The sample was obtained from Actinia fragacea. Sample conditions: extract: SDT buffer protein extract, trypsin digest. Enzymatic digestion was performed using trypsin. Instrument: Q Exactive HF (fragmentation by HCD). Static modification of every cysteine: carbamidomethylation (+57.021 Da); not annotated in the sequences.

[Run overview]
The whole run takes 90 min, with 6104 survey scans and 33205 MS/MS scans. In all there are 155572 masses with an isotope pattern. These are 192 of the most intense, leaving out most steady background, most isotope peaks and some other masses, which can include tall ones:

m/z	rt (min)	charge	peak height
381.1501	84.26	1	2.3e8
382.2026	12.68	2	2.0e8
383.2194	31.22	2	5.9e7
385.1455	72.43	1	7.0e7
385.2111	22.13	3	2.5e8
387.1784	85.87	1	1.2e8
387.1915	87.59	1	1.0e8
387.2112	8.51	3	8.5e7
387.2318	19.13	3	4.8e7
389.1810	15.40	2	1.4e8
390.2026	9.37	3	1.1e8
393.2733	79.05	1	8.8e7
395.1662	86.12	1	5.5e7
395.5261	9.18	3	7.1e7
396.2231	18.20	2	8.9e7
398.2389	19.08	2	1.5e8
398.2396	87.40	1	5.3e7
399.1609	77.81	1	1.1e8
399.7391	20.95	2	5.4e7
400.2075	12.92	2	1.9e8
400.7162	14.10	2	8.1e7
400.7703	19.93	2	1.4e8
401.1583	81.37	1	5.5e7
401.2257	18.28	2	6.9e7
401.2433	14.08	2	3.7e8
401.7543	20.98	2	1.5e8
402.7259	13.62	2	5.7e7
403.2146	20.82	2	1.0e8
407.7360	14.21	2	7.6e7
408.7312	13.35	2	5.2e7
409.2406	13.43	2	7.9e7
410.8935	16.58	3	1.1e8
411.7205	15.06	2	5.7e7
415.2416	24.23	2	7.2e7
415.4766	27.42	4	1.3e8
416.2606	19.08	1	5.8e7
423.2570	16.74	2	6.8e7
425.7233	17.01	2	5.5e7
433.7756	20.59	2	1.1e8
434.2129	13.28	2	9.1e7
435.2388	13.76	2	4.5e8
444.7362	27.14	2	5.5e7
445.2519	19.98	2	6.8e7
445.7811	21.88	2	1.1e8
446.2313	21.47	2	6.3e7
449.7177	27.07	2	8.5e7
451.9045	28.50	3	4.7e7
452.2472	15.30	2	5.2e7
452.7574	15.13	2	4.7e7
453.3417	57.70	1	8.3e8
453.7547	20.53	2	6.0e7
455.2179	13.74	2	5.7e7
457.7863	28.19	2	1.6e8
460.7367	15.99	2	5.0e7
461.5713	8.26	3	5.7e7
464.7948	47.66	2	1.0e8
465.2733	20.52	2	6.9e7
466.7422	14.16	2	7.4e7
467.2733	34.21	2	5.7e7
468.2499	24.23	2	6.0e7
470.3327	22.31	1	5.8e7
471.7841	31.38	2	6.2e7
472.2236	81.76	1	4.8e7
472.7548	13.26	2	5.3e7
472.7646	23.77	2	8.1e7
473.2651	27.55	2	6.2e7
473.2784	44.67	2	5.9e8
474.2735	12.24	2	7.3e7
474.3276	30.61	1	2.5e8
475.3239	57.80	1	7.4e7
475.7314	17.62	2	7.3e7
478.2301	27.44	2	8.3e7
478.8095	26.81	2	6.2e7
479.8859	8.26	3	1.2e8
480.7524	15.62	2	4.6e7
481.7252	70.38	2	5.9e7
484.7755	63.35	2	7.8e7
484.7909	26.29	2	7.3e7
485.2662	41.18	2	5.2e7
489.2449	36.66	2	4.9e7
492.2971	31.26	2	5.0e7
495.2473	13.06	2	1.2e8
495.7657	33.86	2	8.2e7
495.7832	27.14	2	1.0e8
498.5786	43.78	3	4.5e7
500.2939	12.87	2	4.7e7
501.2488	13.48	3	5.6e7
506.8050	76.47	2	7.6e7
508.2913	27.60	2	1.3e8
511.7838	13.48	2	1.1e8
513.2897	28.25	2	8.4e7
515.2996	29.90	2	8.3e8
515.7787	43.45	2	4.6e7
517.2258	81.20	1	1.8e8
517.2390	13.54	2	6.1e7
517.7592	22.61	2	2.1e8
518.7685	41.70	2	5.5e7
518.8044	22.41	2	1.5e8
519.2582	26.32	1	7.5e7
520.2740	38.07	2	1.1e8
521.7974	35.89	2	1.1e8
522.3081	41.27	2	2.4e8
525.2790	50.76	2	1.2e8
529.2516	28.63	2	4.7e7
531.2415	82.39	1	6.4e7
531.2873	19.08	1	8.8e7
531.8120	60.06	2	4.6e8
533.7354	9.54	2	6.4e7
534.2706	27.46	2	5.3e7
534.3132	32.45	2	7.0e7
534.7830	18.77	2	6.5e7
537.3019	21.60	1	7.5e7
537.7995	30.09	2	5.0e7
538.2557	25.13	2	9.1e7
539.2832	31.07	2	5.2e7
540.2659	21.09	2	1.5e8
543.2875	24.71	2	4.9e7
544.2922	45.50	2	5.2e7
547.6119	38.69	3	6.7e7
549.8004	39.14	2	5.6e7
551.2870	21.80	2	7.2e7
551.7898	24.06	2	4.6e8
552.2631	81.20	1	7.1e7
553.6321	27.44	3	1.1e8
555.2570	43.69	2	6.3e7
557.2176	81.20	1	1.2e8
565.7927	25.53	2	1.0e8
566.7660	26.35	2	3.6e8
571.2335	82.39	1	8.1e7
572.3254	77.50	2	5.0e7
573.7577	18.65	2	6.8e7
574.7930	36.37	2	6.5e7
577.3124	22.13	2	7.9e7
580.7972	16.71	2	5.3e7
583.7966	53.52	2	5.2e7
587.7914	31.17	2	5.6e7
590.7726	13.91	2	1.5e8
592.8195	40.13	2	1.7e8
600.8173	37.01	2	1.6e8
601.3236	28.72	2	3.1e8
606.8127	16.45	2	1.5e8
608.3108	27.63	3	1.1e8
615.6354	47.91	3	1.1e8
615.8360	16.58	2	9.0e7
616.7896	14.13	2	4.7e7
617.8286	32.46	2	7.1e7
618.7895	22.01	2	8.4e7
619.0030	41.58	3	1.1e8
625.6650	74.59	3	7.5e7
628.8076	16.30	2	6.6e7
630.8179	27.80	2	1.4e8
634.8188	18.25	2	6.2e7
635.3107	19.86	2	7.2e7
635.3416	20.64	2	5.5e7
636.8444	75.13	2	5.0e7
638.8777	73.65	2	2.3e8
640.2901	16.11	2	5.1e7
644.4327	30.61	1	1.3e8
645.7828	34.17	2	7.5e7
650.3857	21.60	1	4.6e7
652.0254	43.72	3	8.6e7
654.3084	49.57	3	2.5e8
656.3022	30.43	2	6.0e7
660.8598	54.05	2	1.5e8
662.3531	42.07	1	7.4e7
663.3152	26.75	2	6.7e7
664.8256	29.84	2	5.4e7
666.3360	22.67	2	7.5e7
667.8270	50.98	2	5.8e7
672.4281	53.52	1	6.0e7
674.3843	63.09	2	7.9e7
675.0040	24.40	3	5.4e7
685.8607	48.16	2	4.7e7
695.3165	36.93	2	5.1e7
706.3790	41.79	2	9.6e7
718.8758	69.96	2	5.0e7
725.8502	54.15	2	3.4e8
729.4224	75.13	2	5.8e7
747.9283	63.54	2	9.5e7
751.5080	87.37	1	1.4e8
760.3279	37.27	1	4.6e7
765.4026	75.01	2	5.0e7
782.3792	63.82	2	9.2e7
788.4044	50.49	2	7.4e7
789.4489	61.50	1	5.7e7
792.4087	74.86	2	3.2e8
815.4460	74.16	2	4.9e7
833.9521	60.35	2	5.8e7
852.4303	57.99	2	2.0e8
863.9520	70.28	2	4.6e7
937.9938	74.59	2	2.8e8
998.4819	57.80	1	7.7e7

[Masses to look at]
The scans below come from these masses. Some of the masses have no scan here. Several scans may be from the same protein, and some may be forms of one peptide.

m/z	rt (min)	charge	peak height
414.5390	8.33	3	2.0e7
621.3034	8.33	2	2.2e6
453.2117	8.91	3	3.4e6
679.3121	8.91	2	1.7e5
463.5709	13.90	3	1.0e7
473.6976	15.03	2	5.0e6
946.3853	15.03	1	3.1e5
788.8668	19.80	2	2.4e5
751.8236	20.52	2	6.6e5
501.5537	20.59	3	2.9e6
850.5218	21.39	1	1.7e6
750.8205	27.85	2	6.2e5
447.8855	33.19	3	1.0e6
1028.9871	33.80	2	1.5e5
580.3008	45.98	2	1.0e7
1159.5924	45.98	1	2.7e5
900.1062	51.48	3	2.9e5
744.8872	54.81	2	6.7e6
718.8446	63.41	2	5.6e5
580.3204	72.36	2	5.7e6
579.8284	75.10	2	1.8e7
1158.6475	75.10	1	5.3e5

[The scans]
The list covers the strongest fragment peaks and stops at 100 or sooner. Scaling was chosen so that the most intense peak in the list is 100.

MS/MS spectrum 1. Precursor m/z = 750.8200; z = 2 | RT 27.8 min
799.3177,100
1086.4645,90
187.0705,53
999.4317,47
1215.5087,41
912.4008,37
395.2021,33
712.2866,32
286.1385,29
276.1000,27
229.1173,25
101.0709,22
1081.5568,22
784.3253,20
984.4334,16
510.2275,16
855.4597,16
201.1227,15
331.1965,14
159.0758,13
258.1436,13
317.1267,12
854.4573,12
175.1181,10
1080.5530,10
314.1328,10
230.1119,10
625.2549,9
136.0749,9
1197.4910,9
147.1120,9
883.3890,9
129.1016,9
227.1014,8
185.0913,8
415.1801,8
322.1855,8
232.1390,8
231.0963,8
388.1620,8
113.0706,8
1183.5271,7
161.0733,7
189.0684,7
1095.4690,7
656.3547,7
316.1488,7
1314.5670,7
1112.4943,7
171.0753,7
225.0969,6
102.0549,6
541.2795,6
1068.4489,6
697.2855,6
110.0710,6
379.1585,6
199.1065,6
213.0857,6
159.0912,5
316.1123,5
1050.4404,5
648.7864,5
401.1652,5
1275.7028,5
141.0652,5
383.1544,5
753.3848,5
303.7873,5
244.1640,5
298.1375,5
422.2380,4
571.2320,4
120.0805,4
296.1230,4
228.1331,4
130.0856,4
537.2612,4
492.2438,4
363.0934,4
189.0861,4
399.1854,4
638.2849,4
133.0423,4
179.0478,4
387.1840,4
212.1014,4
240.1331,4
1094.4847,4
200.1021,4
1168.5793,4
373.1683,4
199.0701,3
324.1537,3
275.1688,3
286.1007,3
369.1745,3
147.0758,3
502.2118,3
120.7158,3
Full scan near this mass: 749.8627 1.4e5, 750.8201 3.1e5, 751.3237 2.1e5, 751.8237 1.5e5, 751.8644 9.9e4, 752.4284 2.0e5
Assignment: GEVESSLSSDDYGR
Conf.: 99%
Marked peaks:
mz,ion
175.1181,y(1)
232.1390,y(2)
395.2021,y(3)
510.2275,y(4)
625.2549,y(5)
712.2866,y(6)
799.3177,y(7)
912.4008,y(8)
999.4317,y(9)
1086.4645,y(10)
1215.5087,y(11)
1314.5670,y(12)
187.0705,b(2)
286.1385,b(3)
415.1801,b(4)
502.2118,b(5)
1068.4489,y(10)-H2O
1197.4910,y(11)-H2O
648.7864,y(12)-H2O++
571.2320,b(6)-H2O
159.0758,a(2)
258.1436,a(3)
387.1840,a(4)
201.1227,int. SL
229.1173,int. EV
298.1375,int. VES-H2O
316.1488,int. VES
102.0549,immonium E
136.0749,immonium Y

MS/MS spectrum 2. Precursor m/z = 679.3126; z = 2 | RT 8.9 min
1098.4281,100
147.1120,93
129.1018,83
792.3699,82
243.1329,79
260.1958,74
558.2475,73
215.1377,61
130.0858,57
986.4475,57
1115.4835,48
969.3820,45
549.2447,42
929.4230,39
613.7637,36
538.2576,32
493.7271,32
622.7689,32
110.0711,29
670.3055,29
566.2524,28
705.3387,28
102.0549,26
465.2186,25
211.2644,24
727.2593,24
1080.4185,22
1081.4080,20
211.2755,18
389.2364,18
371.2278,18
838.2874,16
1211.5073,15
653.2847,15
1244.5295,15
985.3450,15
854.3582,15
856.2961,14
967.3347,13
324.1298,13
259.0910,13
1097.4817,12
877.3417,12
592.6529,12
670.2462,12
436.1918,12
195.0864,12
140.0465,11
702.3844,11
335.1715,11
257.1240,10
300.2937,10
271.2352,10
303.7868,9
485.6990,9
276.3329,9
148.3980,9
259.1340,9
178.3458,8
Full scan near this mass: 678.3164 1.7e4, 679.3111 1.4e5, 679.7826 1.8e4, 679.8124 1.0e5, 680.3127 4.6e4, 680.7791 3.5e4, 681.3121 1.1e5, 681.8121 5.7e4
Assignment: IEEGHSNSDEIK
Conf.: 99%
Marked peaks:
mz,ion
147.1120,y(1)
260.1958,y(2)
389.2364,y(3)
705.3387,y(6)
792.3699,y(7)
929.4230,y(8)
465.2186,y(8)++
986.4475,y(9)
493.7271,y(9)++
1115.4835,y(10)
558.2475,y(10)++
1244.5295,y(11)
622.7689,y(11)++
243.1329,b(2)
566.2524,b(5)
653.2847,b(6)
854.3582,b(8)
969.3820,b(9)
1098.4281,b(10)
1211.5073,b(11)
129.1018,y(1)-H2O
130.0858,y(1)-NH3
371.2278,y(3)-H2O
1097.4817,y(10)-H2O
549.2447,y(10)-H2O++
613.7637,y(11)-H2O++
1080.4185,b(10)-H2O
1081.4080,b(10)-NH3
215.1377,a(2)
538.2576,a(5)
670.3055,precursor-H2O++
195.0864,int. GH
259.0910,int. EE
324.1298,int. EGH
102.0549,immonium E
110.0711,immonium H

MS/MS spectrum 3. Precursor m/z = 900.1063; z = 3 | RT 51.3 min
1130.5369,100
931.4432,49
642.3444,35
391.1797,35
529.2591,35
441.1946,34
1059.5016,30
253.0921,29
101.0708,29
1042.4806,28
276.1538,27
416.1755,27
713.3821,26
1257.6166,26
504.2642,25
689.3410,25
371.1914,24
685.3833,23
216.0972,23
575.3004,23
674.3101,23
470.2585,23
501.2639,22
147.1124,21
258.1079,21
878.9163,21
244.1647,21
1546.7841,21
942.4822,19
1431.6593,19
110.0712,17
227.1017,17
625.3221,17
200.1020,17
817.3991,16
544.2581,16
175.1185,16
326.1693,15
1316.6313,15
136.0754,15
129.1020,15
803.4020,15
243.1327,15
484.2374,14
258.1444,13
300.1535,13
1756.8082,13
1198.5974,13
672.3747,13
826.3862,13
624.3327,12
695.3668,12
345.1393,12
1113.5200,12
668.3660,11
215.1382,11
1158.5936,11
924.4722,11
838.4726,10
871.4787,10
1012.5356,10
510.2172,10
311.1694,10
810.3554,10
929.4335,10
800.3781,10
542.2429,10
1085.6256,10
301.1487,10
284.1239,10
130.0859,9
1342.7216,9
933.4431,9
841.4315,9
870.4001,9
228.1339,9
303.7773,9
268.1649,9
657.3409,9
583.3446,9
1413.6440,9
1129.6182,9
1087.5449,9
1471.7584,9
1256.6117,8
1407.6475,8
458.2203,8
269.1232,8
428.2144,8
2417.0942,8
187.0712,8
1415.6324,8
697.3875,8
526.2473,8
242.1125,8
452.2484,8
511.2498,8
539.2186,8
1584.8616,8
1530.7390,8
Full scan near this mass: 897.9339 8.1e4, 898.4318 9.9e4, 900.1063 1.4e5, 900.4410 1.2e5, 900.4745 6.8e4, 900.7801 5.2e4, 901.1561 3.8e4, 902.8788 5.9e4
Assignment: ASQELLAQTPEVDSVAQNQNALDEK
Conf.: 99%
Marked peaks:
mz,ion
147.1124,y(1)
276.1538,y(2)
391.1797,y(3)
504.2642,y(4)
575.3004,y(5)
689.3410,y(6)
817.3991,y(7)
931.4432,y(8)
1059.5016,y(9)
1130.5369,y(10)
1316.6313,y(12)
1431.6593,y(13)
1530.7390,y(14)
1756.8082,y(16)
878.9163,y(16)++
929.4335,y(17)++
416.1755,b(4)
529.2591,b(5)
642.3444,b(6)
713.3821,b(7)
841.4315,b(8)
942.4822,b(9)
129.1020,y(1)-H2O
130.0859,y(1)-NH3
258.1444,y(2)-H2O
800.3781,y(7)-NH3
1042.4806,y(9)-NH3
1113.5200,y(10)-NH3
1413.6440,y(13)-H2O
870.4001,y(16)-NH3++
269.1232,b(3)-H2O
511.2498,b(5)-H2O
624.3327,b(6)-H2O
625.3221,b(6)-NH3
695.3668,b(7)-H2O
924.4722,b(9)-H2O
501.2639,a(5)
685.3833,a(7)
200.1020,int. AQ
215.1382,int. EL-CO
227.1017,int. PE
243.1327,int. EL
258.1079,int. QE
300.1535,int. ALD
301.1487,int. AQT
326.1693,int. PEV
345.1393,int. SQE
371.1914,int. QEL
441.1946,int. PEVD
101.0708,immonium Q
Another precursor seems to contribute: NTLEEQNELLEALKR/2 at m/z 900.47, with y(1) 175.1185, b(2) 216.0972, b(4) 458.2203, y(9) 1085.6256, y(11) 1342.7216, y(12) 1471.7584

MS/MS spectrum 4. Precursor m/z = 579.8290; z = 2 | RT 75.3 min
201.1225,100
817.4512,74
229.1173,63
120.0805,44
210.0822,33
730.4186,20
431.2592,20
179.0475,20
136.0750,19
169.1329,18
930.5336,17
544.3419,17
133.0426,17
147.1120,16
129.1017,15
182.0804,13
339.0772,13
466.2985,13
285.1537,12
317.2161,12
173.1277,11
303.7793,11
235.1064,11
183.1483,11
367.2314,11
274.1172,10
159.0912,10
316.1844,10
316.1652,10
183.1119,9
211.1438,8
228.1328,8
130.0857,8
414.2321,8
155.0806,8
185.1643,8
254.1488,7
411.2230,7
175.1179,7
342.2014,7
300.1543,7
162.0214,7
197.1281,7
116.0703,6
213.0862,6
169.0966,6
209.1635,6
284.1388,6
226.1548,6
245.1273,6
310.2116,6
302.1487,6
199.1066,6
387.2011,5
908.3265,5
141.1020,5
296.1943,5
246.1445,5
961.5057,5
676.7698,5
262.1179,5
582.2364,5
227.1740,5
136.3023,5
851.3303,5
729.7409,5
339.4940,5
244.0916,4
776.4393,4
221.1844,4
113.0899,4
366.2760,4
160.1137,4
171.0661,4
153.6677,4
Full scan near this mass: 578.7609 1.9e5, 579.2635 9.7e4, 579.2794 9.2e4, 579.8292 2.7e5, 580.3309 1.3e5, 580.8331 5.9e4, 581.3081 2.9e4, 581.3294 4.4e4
Assignment: DLISWINGIK
Conf.: 99%
Marked peaks:
mz,ion
147.1120,y(1)
317.2161,y(3)
431.2592,y(4)
544.3419,y(5)
730.4186,y(6)
817.4512,y(7)
930.5336,y(8)
229.1173,b(2)
342.2014,b(3)
129.1017,y(1)-H2O
130.0857,y(1)-NH3
414.2321,y(4)-NH3
411.2230,b(4)-H2O
201.1225,a(2)
227.1740,int. LI
228.1328,int. IN
274.1172,int. SW
285.1537,int. ING
387.2011,int. ISW
159.0912,immonium W

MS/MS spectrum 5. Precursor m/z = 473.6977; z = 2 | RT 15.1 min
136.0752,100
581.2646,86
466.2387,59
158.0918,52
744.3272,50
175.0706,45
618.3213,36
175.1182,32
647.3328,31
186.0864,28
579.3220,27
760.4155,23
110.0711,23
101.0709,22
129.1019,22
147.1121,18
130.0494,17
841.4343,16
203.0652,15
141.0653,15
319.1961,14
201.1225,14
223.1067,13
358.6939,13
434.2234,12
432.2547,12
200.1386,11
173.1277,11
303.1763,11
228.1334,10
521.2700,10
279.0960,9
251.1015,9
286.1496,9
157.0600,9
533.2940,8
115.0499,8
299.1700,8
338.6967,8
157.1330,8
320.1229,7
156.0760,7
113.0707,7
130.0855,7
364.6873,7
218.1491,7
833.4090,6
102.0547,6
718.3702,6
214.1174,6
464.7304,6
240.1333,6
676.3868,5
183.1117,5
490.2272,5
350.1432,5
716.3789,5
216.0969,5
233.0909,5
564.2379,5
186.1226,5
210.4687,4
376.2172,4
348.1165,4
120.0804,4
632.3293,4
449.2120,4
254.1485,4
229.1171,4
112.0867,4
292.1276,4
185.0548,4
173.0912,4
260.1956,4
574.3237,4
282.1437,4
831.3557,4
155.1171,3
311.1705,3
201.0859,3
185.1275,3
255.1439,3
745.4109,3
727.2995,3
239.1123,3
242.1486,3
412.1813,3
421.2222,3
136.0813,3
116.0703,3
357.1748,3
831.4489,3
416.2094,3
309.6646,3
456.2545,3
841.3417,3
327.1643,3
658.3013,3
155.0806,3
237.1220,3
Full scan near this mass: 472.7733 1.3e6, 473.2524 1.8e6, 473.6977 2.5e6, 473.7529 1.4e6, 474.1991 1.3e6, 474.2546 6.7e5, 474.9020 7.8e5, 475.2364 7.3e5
Assignment: DSYDYQR
Conf.: 99%
Marked peaks:
mz,ion
175.1182,y(1)
303.1763,y(2)
466.2387,y(3)
581.2646,y(4)
744.3272,y(5)
831.3557,y(6)
203.0652,b(2)
158.0918,y(1)-NH3
286.1496,y(2)-NH3
449.2120,y(3)-NH3
564.2379,y(4)-NH3
727.2995,y(5)-NH3
185.0548,b(2)-H2O
348.1165,b(3)-H2O
175.0706,a(2)
223.1067,int. SY-CO
233.0909,int. SY-H2O
251.1015,int. SY
279.0960,int. YD
292.1276,int. YQ
101.0709,immonium Q
112.0867,immonium R-NH3
136.0752,immonium Y

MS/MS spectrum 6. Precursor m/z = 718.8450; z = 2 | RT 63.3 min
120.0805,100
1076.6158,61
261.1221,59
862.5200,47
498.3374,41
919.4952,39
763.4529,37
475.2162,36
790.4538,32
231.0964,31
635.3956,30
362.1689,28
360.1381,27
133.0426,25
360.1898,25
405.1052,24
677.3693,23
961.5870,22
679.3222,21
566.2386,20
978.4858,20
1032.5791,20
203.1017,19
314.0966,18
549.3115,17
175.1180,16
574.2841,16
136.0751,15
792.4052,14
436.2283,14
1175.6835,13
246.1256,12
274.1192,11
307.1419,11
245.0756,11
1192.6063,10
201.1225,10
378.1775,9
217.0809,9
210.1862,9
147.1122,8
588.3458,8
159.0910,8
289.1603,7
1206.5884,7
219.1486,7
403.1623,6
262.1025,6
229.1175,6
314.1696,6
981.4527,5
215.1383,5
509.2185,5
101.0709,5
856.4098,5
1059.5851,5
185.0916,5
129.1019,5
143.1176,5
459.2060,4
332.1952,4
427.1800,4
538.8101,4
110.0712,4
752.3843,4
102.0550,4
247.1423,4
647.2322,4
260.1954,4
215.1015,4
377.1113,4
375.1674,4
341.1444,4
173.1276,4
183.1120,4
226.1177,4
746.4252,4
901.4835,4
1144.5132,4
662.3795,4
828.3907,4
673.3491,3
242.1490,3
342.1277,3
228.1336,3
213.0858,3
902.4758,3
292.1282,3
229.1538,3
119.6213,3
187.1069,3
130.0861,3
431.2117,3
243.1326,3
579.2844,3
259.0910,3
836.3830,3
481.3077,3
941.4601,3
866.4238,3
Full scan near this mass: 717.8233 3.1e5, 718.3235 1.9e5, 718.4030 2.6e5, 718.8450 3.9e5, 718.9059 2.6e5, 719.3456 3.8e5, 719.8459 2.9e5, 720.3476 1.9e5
Assignment: DECLELQLFNR
Conf.: 99%
Marked peaks:
mz,ion
175.1180,y(1)
289.1603,y(2)
436.2283,y(3)
549.3115,y(4)
677.3693,y(5)
790.4538,y(6)
919.4952,y(7)
1032.5791,y(8)
1192.6063,y(9)
245.0756,b(2)
405.1052,b(3)
647.2322,b(5)
901.4835,y(7)-H2O
902.4758,y(7)-NH3
217.0809,a(2)
377.1113,a(3)
403.1623,int. ECL
101.0709,immonium Q
102.0550,immonium E
120.0805,immonium F
133.0426,immonium C(cam)

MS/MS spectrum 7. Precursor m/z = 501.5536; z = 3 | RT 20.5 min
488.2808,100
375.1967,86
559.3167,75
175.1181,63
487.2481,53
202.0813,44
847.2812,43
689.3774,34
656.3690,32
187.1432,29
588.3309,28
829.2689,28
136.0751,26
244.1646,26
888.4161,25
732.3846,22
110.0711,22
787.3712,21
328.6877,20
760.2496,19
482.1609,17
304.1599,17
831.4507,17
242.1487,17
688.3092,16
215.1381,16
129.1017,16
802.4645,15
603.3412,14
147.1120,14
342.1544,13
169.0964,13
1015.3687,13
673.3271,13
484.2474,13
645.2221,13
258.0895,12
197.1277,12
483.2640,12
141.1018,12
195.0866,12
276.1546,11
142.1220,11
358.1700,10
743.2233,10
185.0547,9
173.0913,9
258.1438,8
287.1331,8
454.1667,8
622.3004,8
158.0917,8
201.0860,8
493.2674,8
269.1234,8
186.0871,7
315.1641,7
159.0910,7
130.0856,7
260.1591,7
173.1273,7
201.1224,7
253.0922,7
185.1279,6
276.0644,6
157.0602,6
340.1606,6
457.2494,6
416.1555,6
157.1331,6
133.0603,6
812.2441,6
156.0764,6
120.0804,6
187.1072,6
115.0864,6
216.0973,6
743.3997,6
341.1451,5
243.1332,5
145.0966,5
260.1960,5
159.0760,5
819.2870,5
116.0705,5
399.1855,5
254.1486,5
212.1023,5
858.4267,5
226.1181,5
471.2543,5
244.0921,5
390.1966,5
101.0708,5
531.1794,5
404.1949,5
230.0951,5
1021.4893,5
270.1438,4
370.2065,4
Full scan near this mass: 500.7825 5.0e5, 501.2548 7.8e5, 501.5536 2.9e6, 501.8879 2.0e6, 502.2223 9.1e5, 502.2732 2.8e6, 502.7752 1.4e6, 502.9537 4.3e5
Assignment: NDDHYDSPAIAER
Conf.: 99%
Marked peaks:
mz,ion
175.1181,y(1)
304.1599,y(2)
375.1967,y(3)
488.2808,y(4)
559.3167,y(5)
656.3690,y(6)
328.6877,y(6)++
743.3997,y(7)
858.4267,y(8)
1021.4893,y(9)
482.1609,b(4)
645.2221,b(5)
760.2496,b(6)
847.2812,b(7)
1015.3687,b(9)
158.0917,y(1)-NH3
287.1331,y(2)-NH3
358.1700,y(3)-NH3
471.2543,y(4)-NH3
743.2233,b(6)-NH3
829.2689,b(7)-H2O
202.0813,a(2)
454.1667,a(4)
819.2870,a(7)
141.1018,int. PA-CO
157.1331,int. AI-CO
169.0964,int. PA
173.0913,int. AE-CO
185.1279,int. AI
201.0860,int. AE
253.0922,int. DH
416.1555,int. DHY
531.1794,int. DDHY
110.0711,immonium H
136.0751,immonium Y

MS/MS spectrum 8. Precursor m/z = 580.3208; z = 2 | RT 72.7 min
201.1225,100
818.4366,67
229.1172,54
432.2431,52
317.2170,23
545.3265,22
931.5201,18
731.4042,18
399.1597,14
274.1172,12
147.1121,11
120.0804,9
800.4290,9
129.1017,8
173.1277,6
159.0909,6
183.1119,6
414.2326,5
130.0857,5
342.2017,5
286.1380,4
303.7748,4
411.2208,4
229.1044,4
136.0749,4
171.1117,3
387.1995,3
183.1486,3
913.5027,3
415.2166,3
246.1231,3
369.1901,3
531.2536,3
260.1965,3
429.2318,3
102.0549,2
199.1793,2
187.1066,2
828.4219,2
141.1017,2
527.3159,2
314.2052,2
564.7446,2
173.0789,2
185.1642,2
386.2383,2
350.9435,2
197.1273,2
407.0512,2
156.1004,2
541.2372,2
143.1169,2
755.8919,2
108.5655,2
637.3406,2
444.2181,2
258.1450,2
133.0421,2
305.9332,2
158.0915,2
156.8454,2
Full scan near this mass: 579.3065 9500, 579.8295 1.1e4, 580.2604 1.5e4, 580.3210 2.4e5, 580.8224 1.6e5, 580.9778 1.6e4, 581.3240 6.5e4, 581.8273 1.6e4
Against scan 4, this peptide measures about 0.98 Da heavier. Recurring here: scan 4's b(2), b(3), y(1) and y(3). Moved by the same mass: that scan's y(4) to 432.2431, y(5) to 545.3265, y(6) to 731.4042, y(7) to 818.4366, y(8) to 931.5201.
Assignment: DLISWIN[+0.9840]GIK
Conf.: 99%
Marked peaks:
mz,ion
147.1121,y(1)
260.1965,y(2)
317.2170,y(3)
432.2431,y(4)
545.3265,y(5)
731.4042,y(6)
818.4366,y(7)
931.5201,y(8)
229.1172,b(2)
342.2017,b(3)
429.2318,b(4)
129.1017,y(1)-H2O
130.0857,y(1)-NH3
414.2326,y(4)-H2O
415.2166,y(4)-NH3
800.4290,y(7)-H2O
913.5027,y(8)-H2O
411.2208,b(4)-H2O
201.1225,a(2)
314.2052,a(3)
143.1169,int. GI-CO
171.1117,int. GI
246.1231,int. SW-CO
274.1172,int. SW
286.1380,int. IN[+0.9840]G
369.1901,int. ISW-H2O
387.1995,int. ISW
159.0909,immonium W

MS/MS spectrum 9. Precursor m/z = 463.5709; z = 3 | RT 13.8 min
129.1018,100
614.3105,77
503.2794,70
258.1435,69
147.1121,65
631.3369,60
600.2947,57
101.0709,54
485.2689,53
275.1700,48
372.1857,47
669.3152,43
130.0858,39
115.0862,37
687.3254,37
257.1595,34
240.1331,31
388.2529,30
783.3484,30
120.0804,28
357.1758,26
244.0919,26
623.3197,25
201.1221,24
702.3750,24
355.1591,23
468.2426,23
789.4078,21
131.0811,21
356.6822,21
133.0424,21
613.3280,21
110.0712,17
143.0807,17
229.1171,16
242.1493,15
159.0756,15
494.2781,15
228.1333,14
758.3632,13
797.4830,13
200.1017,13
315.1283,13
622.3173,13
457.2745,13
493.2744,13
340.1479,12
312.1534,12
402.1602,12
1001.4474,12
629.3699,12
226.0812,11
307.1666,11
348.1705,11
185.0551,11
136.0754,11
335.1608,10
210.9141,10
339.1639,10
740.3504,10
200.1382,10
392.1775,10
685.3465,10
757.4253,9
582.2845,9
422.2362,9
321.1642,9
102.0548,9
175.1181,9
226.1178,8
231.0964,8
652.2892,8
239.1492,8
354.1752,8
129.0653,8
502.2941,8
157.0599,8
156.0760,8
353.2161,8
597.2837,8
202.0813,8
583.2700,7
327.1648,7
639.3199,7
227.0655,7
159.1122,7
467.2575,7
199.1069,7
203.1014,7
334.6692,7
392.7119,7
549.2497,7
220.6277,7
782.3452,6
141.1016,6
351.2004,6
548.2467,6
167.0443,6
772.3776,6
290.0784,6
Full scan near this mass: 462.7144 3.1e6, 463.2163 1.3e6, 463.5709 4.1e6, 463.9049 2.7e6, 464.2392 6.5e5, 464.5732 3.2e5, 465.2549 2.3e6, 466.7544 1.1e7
Assignment: KENLDSAQDIQK
Conf.: 99%
Marked peaks:
mz,ion
147.1121,y(1)
275.1700,y(2)
388.2529,y(3)
503.2794,y(4)
631.3369,y(5)
702.3750,y(6)
789.4078,y(7)
258.1435,b(2)
372.1857,b(3)
485.2689,b(4)
600.2947,b(5)
687.3254,b(6)
758.3632,b(7)
1001.4474,b(9)
129.1018,y(1)-H2O
130.0858,y(1)-NH3
257.1595,y(2)-H2O
613.3280,y(5)-H2O
614.3105,y(5)-NH3
307.1666,y(5)-H2O++
685.3465,y(6)-NH3
772.3776,y(7)-NH3
240.1331,b(2)-H2O
354.1752,b(3)-H2O
355.1591,b(3)-NH3
467.2575,b(4)-H2O
468.2426,b(4)-NH3
582.2845,b(5)-H2O
583.2700,b(5)-NH3
669.3152,b(6)-H2O
335.1608,b(6)-H2O++
740.3504,b(7)-H2O
457.2745,a(4)
131.0811,int. SA-CO
159.0756,int. SA
200.1017,int. AQ
200.1382,int. NL-CO
201.1221,int. LD-CO
226.0812,int. EN-H2O
228.1333,int. NL
229.1171,int. LD
242.1493,int. IQ
244.0919,int. EN
315.1283,int. AQD
339.1639,int. ENL-H2O
357.1758,int. ENL
402.1602,int. DSAQ
101.0709,immonium Q
102.0548,immonium E
Another precursor seems to contribute: AACEAAGFK/2 at m/z 462.71, with b(2) 143.0807, y(3) 351.2004, y(4) 422.2362, y(5) 493.2744, y(6) 622.3173, y(7) 782.3452

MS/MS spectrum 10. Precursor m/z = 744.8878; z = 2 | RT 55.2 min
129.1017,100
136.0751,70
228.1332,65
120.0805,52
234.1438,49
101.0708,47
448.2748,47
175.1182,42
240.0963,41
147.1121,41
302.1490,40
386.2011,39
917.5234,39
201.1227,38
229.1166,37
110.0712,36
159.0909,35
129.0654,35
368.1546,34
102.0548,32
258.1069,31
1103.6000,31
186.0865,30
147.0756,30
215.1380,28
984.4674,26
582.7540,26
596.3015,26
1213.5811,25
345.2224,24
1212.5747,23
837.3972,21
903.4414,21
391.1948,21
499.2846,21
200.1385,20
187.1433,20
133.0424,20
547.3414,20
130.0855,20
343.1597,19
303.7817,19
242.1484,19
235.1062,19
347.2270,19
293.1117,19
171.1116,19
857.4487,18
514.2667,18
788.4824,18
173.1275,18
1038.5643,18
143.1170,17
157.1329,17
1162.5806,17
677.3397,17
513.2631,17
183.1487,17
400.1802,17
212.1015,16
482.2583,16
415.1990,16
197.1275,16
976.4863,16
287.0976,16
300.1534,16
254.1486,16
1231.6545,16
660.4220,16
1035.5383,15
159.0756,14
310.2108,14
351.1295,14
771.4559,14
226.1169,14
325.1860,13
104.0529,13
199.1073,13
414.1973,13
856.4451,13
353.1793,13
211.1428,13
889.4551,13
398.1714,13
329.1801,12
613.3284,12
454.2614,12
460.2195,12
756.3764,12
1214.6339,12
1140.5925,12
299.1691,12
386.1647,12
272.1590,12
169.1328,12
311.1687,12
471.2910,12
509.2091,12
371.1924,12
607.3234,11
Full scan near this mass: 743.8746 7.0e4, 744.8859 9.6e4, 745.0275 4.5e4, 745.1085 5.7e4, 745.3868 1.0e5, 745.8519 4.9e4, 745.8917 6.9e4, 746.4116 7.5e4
Assignment: EQQWEQLVTISK
Conf.: 99%
Marked peaks:
mz,ion
147.1121,y(1)
234.1438,y(2)
347.2270,y(3)
448.2748,y(4)
547.3414,y(5)
660.4220,y(6)
788.4824,y(7)
917.5234,y(8)
1103.6000,y(9)
1231.6545,y(10)
258.1069,b(2)
386.1647,b(3)
129.1017,y(1)-H2O
130.0855,y(1)-NH3
771.4559,y(7)-NH3
1214.6339,y(10)-NH3
607.3234,y(10)-H2O++
240.0963,b(2)-H2O
368.1546,b(3)-H2O
102.0548,a(1)
353.1793,int. EQL-H2O
371.1924,int. EQL
101.0708,immonium Q
159.0909,immonium W

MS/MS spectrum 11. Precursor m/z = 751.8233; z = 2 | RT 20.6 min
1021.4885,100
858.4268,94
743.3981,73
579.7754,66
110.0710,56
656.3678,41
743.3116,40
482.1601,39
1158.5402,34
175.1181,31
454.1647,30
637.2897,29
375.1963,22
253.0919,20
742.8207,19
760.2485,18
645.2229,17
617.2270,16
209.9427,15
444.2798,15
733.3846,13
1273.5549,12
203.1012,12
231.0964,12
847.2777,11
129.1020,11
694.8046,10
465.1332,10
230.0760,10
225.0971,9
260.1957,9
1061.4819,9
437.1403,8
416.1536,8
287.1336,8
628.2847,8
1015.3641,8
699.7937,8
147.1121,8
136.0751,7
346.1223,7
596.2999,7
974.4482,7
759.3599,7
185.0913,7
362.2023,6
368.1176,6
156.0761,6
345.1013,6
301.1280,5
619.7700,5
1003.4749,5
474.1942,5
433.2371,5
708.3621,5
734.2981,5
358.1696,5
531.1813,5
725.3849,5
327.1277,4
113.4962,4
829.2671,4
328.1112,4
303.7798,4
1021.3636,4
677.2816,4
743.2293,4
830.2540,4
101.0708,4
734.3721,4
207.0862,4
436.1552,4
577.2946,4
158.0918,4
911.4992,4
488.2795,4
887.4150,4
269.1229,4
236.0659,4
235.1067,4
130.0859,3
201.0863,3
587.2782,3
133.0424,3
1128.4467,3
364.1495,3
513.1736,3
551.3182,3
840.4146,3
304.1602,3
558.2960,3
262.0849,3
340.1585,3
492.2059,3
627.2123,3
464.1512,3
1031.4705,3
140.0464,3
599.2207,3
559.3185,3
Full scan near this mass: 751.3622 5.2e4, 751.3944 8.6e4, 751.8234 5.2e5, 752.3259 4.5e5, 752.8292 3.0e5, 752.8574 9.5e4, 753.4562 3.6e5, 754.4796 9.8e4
Same neutral mass as scan 7, in a different charge state and at about the same time. Shared peaks include scan 7's y(2), y(3), y(4), y(5), y(6), y(7), y(8) and y(9).
Assignment: NDDHYDSPAIAER
Conf.: 99%
Marked peaks:
mz,ion
175.1181,y(1)
304.1602,y(2)
375.1963,y(3)
488.2795,y(4)
559.3185,y(5)
656.3678,y(6)
743.3981,y(7)
858.4268,y(8)
1021.4885,y(9)
1158.5402,y(10)
579.7754,y(10)++
637.2897,y(11)++
694.8046,y(12)++
230.0760,b(2)
345.1013,b(3)
482.1601,b(4)
645.2229,b(5)
760.2485,b(6)
847.2777,b(7)
1015.3641,b(9)
1128.4467,b(10)
158.0918,y(1)-NH3
287.1336,y(2)-NH3
358.1696,y(3)-NH3
725.3849,y(7)-H2O
840.4146,y(8)-H2O
1003.4749,y(9)-H2O
628.2847,y(11)-H2O++
464.1512,b(4)-H2O
465.1332,b(4)-NH3
627.2123,b(5)-H2O
743.2293,b(6)-NH3
829.2671,b(7)-H2O
830.2540,b(7)-NH3
454.1647,a(4)
617.2270,a(5)
742.8207,precursor-H2O++
743.3116,precursor-NH3++
185.0913,int. SP
201.0863,int. AE
225.0971,int. DH-CO
253.0919,int. DH
301.1280,int. HY
368.1176,int. DDH
416.1536,int. DHY
531.1813,int. DDHY
110.0710,immonium H
136.0751,immonium Y

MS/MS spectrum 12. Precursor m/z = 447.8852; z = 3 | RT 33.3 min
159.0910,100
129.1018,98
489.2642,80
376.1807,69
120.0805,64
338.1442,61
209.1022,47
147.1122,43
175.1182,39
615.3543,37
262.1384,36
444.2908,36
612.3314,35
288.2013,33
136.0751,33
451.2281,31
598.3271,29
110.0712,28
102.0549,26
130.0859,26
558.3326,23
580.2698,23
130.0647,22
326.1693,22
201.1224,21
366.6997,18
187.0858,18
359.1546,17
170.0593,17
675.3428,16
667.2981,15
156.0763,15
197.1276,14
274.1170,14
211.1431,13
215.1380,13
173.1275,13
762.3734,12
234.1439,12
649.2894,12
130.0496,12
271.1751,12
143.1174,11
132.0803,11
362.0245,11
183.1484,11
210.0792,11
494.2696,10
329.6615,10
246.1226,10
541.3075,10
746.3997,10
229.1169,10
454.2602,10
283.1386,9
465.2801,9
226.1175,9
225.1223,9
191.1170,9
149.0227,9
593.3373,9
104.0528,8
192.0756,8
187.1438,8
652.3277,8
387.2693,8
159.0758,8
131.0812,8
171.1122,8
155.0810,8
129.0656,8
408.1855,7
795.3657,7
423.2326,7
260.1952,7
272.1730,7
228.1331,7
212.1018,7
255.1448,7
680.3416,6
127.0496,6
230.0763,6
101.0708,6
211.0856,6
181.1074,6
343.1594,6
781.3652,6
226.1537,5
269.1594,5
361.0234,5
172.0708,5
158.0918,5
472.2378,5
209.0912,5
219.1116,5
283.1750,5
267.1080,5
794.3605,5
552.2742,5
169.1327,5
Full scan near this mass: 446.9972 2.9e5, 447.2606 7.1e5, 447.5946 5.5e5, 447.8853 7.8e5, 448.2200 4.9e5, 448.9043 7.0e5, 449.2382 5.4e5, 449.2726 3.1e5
Assignment: AHELESWINDK
Conf.: 99%
Marked peaks:
mz,ion
147.1122,y(1)
262.1384,y(2)
376.1807,y(3)
489.2642,y(4)
675.3428,y(5)
762.3734,y(6)
209.1022,b(2)
338.1442,b(3)
451.2281,b(4)
226.1175,b(4)++
580.2698,b(5)
667.2981,b(6)
129.1018,y(1)-H2O
130.0859,y(1)-NH3
359.1546,y(3)-NH3
472.2378,y(4)-NH3
329.6615,y(5)-NH3++
649.2894,b(6)-H2O
181.1074,a(2)
423.2326,a(4)
552.2742,a(5)
343.1594,int. IND
102.0549,immonium E
110.0712,immonium H
159.0910,immonium W

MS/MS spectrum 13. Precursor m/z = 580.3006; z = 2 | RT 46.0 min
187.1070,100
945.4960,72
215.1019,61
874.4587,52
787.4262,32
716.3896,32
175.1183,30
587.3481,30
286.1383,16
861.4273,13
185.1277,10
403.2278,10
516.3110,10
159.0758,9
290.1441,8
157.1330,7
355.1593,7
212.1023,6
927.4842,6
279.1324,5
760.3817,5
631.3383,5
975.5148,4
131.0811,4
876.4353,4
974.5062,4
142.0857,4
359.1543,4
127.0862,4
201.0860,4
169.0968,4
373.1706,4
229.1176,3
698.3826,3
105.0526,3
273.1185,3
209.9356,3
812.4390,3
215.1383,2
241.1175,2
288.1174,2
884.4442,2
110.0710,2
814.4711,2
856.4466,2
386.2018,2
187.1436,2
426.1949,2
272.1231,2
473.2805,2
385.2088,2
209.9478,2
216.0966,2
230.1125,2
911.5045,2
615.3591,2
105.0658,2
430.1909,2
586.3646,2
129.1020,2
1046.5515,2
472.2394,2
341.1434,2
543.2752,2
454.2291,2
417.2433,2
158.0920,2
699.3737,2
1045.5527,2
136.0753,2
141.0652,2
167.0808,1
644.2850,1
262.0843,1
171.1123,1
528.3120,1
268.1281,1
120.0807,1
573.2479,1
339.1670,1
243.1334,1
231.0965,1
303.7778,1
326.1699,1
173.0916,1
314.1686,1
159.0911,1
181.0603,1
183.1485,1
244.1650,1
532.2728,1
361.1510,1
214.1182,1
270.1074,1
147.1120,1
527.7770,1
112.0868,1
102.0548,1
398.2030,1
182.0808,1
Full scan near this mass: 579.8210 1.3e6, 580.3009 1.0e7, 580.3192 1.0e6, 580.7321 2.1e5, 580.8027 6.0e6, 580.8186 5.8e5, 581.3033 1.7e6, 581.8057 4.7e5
Assignment: DVASAEALIDR
Conf.: 99%
Marked peaks:
mz,ion
175.1183,y(1)
290.1441,y(2)
403.2278,y(3)
516.3110,y(4)
587.3481,y(5)
716.3896,y(6)
787.4262,y(7)
874.4587,y(8)
945.4960,y(9)
215.1019,b(2)
286.1383,b(3)
373.1706,b(4)
573.2479,b(6)
644.2850,b(7)
158.0920,y(1)-NH3
273.1185,y(2)-NH3
386.2018,y(3)-NH3
698.3826,y(6)-H2O
385.2088,y(7)-H2O++
856.4466,y(8)-H2O
927.4842,y(9)-H2O
268.1281,b(3)-H2O
355.1593,b(4)-H2O
426.1949,b(5)-H2O
187.1070,a(2)
131.0811,int. AS-CO
141.0652,int. AS-H2O
157.1330,int. AL-CO
159.0758,int. AS
171.1123,int. VA
173.0916,int. AE-CO
185.1277,int. AL
201.0860,int. AE
212.1023,int. ASA-H2O
229.1176,int. ID
230.1125,int. ASA
270.1074,int. SAE-H2O
272.1231,int. AEA
288.1174,int. SAE
314.1686,int. EAL
359.1543,int. ASAE
102.0548,immonium E
112.0868,immonium R-NH3

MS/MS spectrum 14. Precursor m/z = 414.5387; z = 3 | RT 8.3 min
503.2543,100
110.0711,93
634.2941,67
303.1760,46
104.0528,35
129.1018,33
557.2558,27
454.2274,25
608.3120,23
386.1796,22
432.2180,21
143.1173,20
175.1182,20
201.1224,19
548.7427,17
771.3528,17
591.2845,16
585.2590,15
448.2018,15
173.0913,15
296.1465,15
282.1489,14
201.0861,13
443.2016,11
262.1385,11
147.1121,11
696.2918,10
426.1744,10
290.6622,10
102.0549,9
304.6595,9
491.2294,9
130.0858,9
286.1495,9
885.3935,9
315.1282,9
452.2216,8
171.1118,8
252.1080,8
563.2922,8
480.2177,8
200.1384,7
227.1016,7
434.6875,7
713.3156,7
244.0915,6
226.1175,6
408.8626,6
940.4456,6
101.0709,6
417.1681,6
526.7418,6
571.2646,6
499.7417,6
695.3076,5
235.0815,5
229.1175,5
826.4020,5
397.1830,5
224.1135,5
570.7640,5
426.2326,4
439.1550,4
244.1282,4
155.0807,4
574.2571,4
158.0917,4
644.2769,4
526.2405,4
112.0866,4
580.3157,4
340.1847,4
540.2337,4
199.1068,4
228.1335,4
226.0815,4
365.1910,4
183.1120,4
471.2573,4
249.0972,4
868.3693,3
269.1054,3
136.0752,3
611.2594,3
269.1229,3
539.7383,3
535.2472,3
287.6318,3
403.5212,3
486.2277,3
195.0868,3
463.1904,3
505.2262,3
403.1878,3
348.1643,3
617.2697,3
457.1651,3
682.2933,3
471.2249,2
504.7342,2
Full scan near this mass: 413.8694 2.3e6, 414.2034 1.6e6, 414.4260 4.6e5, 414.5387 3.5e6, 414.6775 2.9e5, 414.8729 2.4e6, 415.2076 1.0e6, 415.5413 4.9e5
Assignment: KDLNHMAEQR
Conf.: 99%
Marked peaks:
mz,ion
175.1182,y(1)
303.1760,y(2)
432.2180,y(3)
503.2543,y(4)
634.2941,y(5)
771.3528,y(6)
386.1796,y(6)++
885.3935,y(7)
443.2016,y(7)++
499.7417,y(8)++
557.2558,y(9)++
244.1282,b(2)
471.2573,b(4)
608.3120,b(5)
304.6595,b(5)++
158.0917,y(1)-NH3
286.1495,y(2)-NH3
486.2277,y(4)-NH3
617.2697,y(5)-NH3
868.3693,y(7)-NH3
434.6875,y(7)-NH3++
491.2294,y(8)-NH3++
548.7427,y(9)-NH3++
226.1175,b(2)-H2O
227.1016,b(2)-NH3
340.1847,b(3)-NH3
454.2274,b(4)-NH3
591.2845,b(5)-NH3
296.1465,b(5)-NH3++
397.1830,b(7)-NH3++
580.3157,a(5)
408.8626,precursor-NH3+++
173.0913,int. AE-CO
200.1384,int. LN-CO
201.0861,int. AE
201.1224,int. DL-CO
224.1135,int. NH-CO
228.1335,int. LN
229.1175,int. DL
252.1080,int. NH
269.1054,int. HM
365.1910,int. LNH
480.2177,int. DLNH
101.0709,immonium Q
102.0549,immonium E
104.0528,immonium M
110.0711,immonium H
112.0866,immonium R-NH3

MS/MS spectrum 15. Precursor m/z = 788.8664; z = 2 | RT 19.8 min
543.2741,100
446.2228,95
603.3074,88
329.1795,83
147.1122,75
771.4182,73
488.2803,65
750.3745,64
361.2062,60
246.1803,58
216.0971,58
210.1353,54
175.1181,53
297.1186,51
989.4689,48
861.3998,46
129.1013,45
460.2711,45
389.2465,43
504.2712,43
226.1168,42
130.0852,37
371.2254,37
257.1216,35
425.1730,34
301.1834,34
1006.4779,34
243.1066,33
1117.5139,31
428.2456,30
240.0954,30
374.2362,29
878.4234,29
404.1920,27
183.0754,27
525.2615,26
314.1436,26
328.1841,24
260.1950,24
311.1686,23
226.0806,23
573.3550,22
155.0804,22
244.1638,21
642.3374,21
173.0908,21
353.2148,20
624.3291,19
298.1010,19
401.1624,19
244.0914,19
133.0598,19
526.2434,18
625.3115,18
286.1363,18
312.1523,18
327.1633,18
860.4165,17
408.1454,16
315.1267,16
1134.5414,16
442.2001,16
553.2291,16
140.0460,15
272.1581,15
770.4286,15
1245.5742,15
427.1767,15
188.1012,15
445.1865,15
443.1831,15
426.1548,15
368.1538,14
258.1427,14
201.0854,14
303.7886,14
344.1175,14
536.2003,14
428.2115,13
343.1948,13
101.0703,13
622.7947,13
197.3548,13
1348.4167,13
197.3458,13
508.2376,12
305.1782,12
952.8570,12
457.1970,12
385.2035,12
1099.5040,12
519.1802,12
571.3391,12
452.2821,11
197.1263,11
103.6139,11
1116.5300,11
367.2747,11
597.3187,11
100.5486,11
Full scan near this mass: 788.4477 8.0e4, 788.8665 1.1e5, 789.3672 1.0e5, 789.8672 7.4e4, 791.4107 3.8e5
Assignment: EANQQQQFN[+0.9840]NNIK
Conf.: 95%
Marked peaks:
mz,ion
147.1122,y(1)
260.1950,y(2)
374.2362,y(3)
488.2803,y(4)
603.3074,y(5)
750.3745,y(6)
878.4234,y(7)
1006.4779,y(8)
1134.5414,y(9)
201.0854,b(2)
315.1267,b(3)
443.1831,b(4)
129.1013,y(1)-H2O
130.0852,y(1)-NH3
861.3998,y(7)-NH3
989.4689,y(8)-NH3
1117.5139,y(9)-NH3
1245.5742,y(10)-NH3
183.0754,b(2)-H2O
297.1186,b(3)-H2O
298.1010,b(3)-NH3
425.1730,b(4)-H2O
426.1548,b(4)-NH3
553.2291,b(5)-H2O
173.0908,a(2)
314.1436,int. ANQ
344.1175,int. N[+0.9840]NN
404.1920,int. QQF
442.2001,int. ANQQ
457.1970,int. N[+0.9840]NNI
101.0703,immonium Q

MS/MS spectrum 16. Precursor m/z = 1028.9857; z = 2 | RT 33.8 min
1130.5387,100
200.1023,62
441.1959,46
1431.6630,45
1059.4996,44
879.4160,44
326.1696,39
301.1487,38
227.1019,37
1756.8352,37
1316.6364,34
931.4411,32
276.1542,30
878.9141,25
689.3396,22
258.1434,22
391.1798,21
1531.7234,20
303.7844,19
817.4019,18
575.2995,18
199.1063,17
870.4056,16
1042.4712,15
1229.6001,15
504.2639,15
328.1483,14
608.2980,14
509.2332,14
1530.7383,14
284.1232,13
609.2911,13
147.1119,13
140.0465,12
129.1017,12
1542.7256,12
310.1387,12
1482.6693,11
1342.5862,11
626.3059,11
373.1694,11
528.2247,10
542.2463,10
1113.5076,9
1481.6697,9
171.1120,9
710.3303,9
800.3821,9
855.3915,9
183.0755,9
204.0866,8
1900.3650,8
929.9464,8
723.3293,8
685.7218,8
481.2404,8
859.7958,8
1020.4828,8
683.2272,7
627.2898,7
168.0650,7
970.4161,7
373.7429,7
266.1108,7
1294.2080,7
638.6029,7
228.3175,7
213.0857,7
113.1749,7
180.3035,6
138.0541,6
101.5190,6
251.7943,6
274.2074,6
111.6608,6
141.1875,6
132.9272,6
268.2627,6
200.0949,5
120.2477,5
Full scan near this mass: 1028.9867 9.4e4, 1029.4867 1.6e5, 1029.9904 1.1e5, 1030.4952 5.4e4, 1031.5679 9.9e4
Compared with scan 3, the neutral mass is about 641.34 Da lighter. The peaks in common include that scan's y(8), y(9), y(10), y(12), y(13), y(14), y(16) and y(16)++. Shifted by that mass: scan 3's b(9) to 301.1487 (b(3) here).
Assignment: AQTPEVDSVAQNQNALDEK
Conf.: 99%
Marked peaks:
mz,ion
147.1119,y(1)
276.1542,y(2)
391.1798,y(3)
504.2639,y(4)
575.2995,y(5)
689.3396,y(6)
817.4019,y(7)
931.4411,y(8)
1059.4996,y(9)
1130.5387,y(10)
1229.6001,y(11)
1316.6364,y(12)
1431.6630,y(13)
1530.7383,y(14)
1756.8352,y(16)
878.9141,y(16)++
200.1023,b(2)
301.1487,b(3)
626.3059,b(6)
1482.6693,b(14)
129.1017,y(1)-H2O
258.1434,y(2)-H2O
373.1694,y(3)-H2O
800.3821,y(7)-NH3
1042.4712,y(9)-NH3
1113.5076,y(10)-NH3
870.4056,y(16)-NH3++
183.0755,b(2)-NH3
284.1232,b(3)-NH3
509.2332,b(5)-H2O
608.2980,b(6)-H2O
609.2911,b(6)-NH3
723.3293,b(7)-H2O
1020.4828,precursor-NH3++
171.1120,int. VA
199.1063,int. TP
227.1019,int. PE
310.1387,int. TPE-H2O
326.1696,int. PEV
328.1483,int. TPE
441.1959,int. PEVD
528.2247,int. PEVDS
627.2898,int. PEVDSV
879.4160,y(16)++ isotope

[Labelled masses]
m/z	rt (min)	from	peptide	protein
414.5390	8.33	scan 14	KDLNHMAEQR	Spectrin alpha chain, non-erythrocytic 1-like (A0A6P8J9G7)
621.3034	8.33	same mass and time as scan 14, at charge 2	KDLNHMAEQR	Spectrin alpha chain, non-erythrocytic 1-like (A0A6P8J9G7)
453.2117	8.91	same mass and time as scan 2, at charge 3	IEEGHSNSDEIK	Spectrin alpha chain, non-erythrocytic 1-like (A0A6P8J9G7)
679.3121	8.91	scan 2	IEEGHSNSDEIK	Spectrin alpha chain, non-erythrocytic 1-like (A0A6P8J9G7)
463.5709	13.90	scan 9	KENLDSAQDIQK	Spectrin alpha chain, non-erythrocytic 1-like (A0A6P8J9G7)
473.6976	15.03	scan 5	DSYDYQR	Spectrin alpha chain, non-erythrocytic 1-like (A0A6P8J9G7)
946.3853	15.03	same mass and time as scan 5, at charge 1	DSYDYQR	Spectrin alpha chain, non-erythrocytic 1-like (A0A6P8J9G7)
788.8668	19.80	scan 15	EANQQQQFN[+0.9840]NNIK	Spectrin alpha chain, non-erythrocytic 1-like (A0A6P8J9G7)
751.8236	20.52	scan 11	NDDHYDSPAIAER	Spectrin alpha chain, non-erythrocytic 1-like (A0A6P8J9G7)
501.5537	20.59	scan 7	NDDHYDSPAIAER	Spectrin alpha chain, non-erythrocytic 1-like (A0A6P8J9G7)
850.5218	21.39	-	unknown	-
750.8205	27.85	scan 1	GEVESSLSSDDYGR	Spectrin alpha chain, non-erythrocytic 1-like (A0A6P8J9G7)
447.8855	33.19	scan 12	AHELESWINDK	Spectrin alpha chain, non-erythrocytic 1-like (A0A6P8J9G7)
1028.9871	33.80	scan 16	AQTPEVDSVAQNQNALDEK	Spectrin alpha chain, non-erythrocytic 1-like (A0A6P8J9G7)
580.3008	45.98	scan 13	DVASAEALIDR	Spectrin alpha chain, non-erythrocytic 1-like (A0A6P8J9G7)
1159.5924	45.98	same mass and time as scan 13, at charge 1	DVASAEALIDR	Spectrin alpha chain, non-erythrocytic 1-like (A0A6P8J9G7)
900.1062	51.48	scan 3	ASQELLAQTPEVDSVAQNQNALDEK	Spectrin alpha chain, non-erythrocytic 1-like (A0A6P8J9G7)
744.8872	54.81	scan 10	EQQWEQLVTISK	Spectrin alpha chain, non-erythrocytic 1-like (A0A6P8J9G7)
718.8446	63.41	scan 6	DECLELQLFNR	Spectrin alpha chain, non-erythrocytic 1-like (A0A6P8J9G7)
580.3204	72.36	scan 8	DLISWIN[+0.9840]GIK	Spectrin alpha chain, non-erythrocytic 1-like (A0A6P8J9G7)
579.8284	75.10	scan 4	DLISWINGIK	Spectrin alpha chain, non-erythrocytic 1-like (A0A6P8J9G7)
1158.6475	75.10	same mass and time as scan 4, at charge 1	DLISWINGIK	Spectrin alpha chain, non-erythrocytic 1-like (A0A6P8J9G7)

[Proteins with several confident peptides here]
- Scans 1, 2, 3, 4, 5, 6, 7, 8, 9, 10, 11, 12, 13, 14, 15 and 16: 14 peptides of Spectrin alpha chain, non-erythrocytic 1-like (LOC116308157, A0A6P8J9G7, Actinia tenebrosa). These scans cover residues 1031-1055, 1083-1093, 1163-1184, 1284-1290, 1297-1306, 1317-1327, 1389-1399, 1459-1471, 1583-1594, 1602-1614, 1621-1634 and 1777-1788 of its 2414 residues.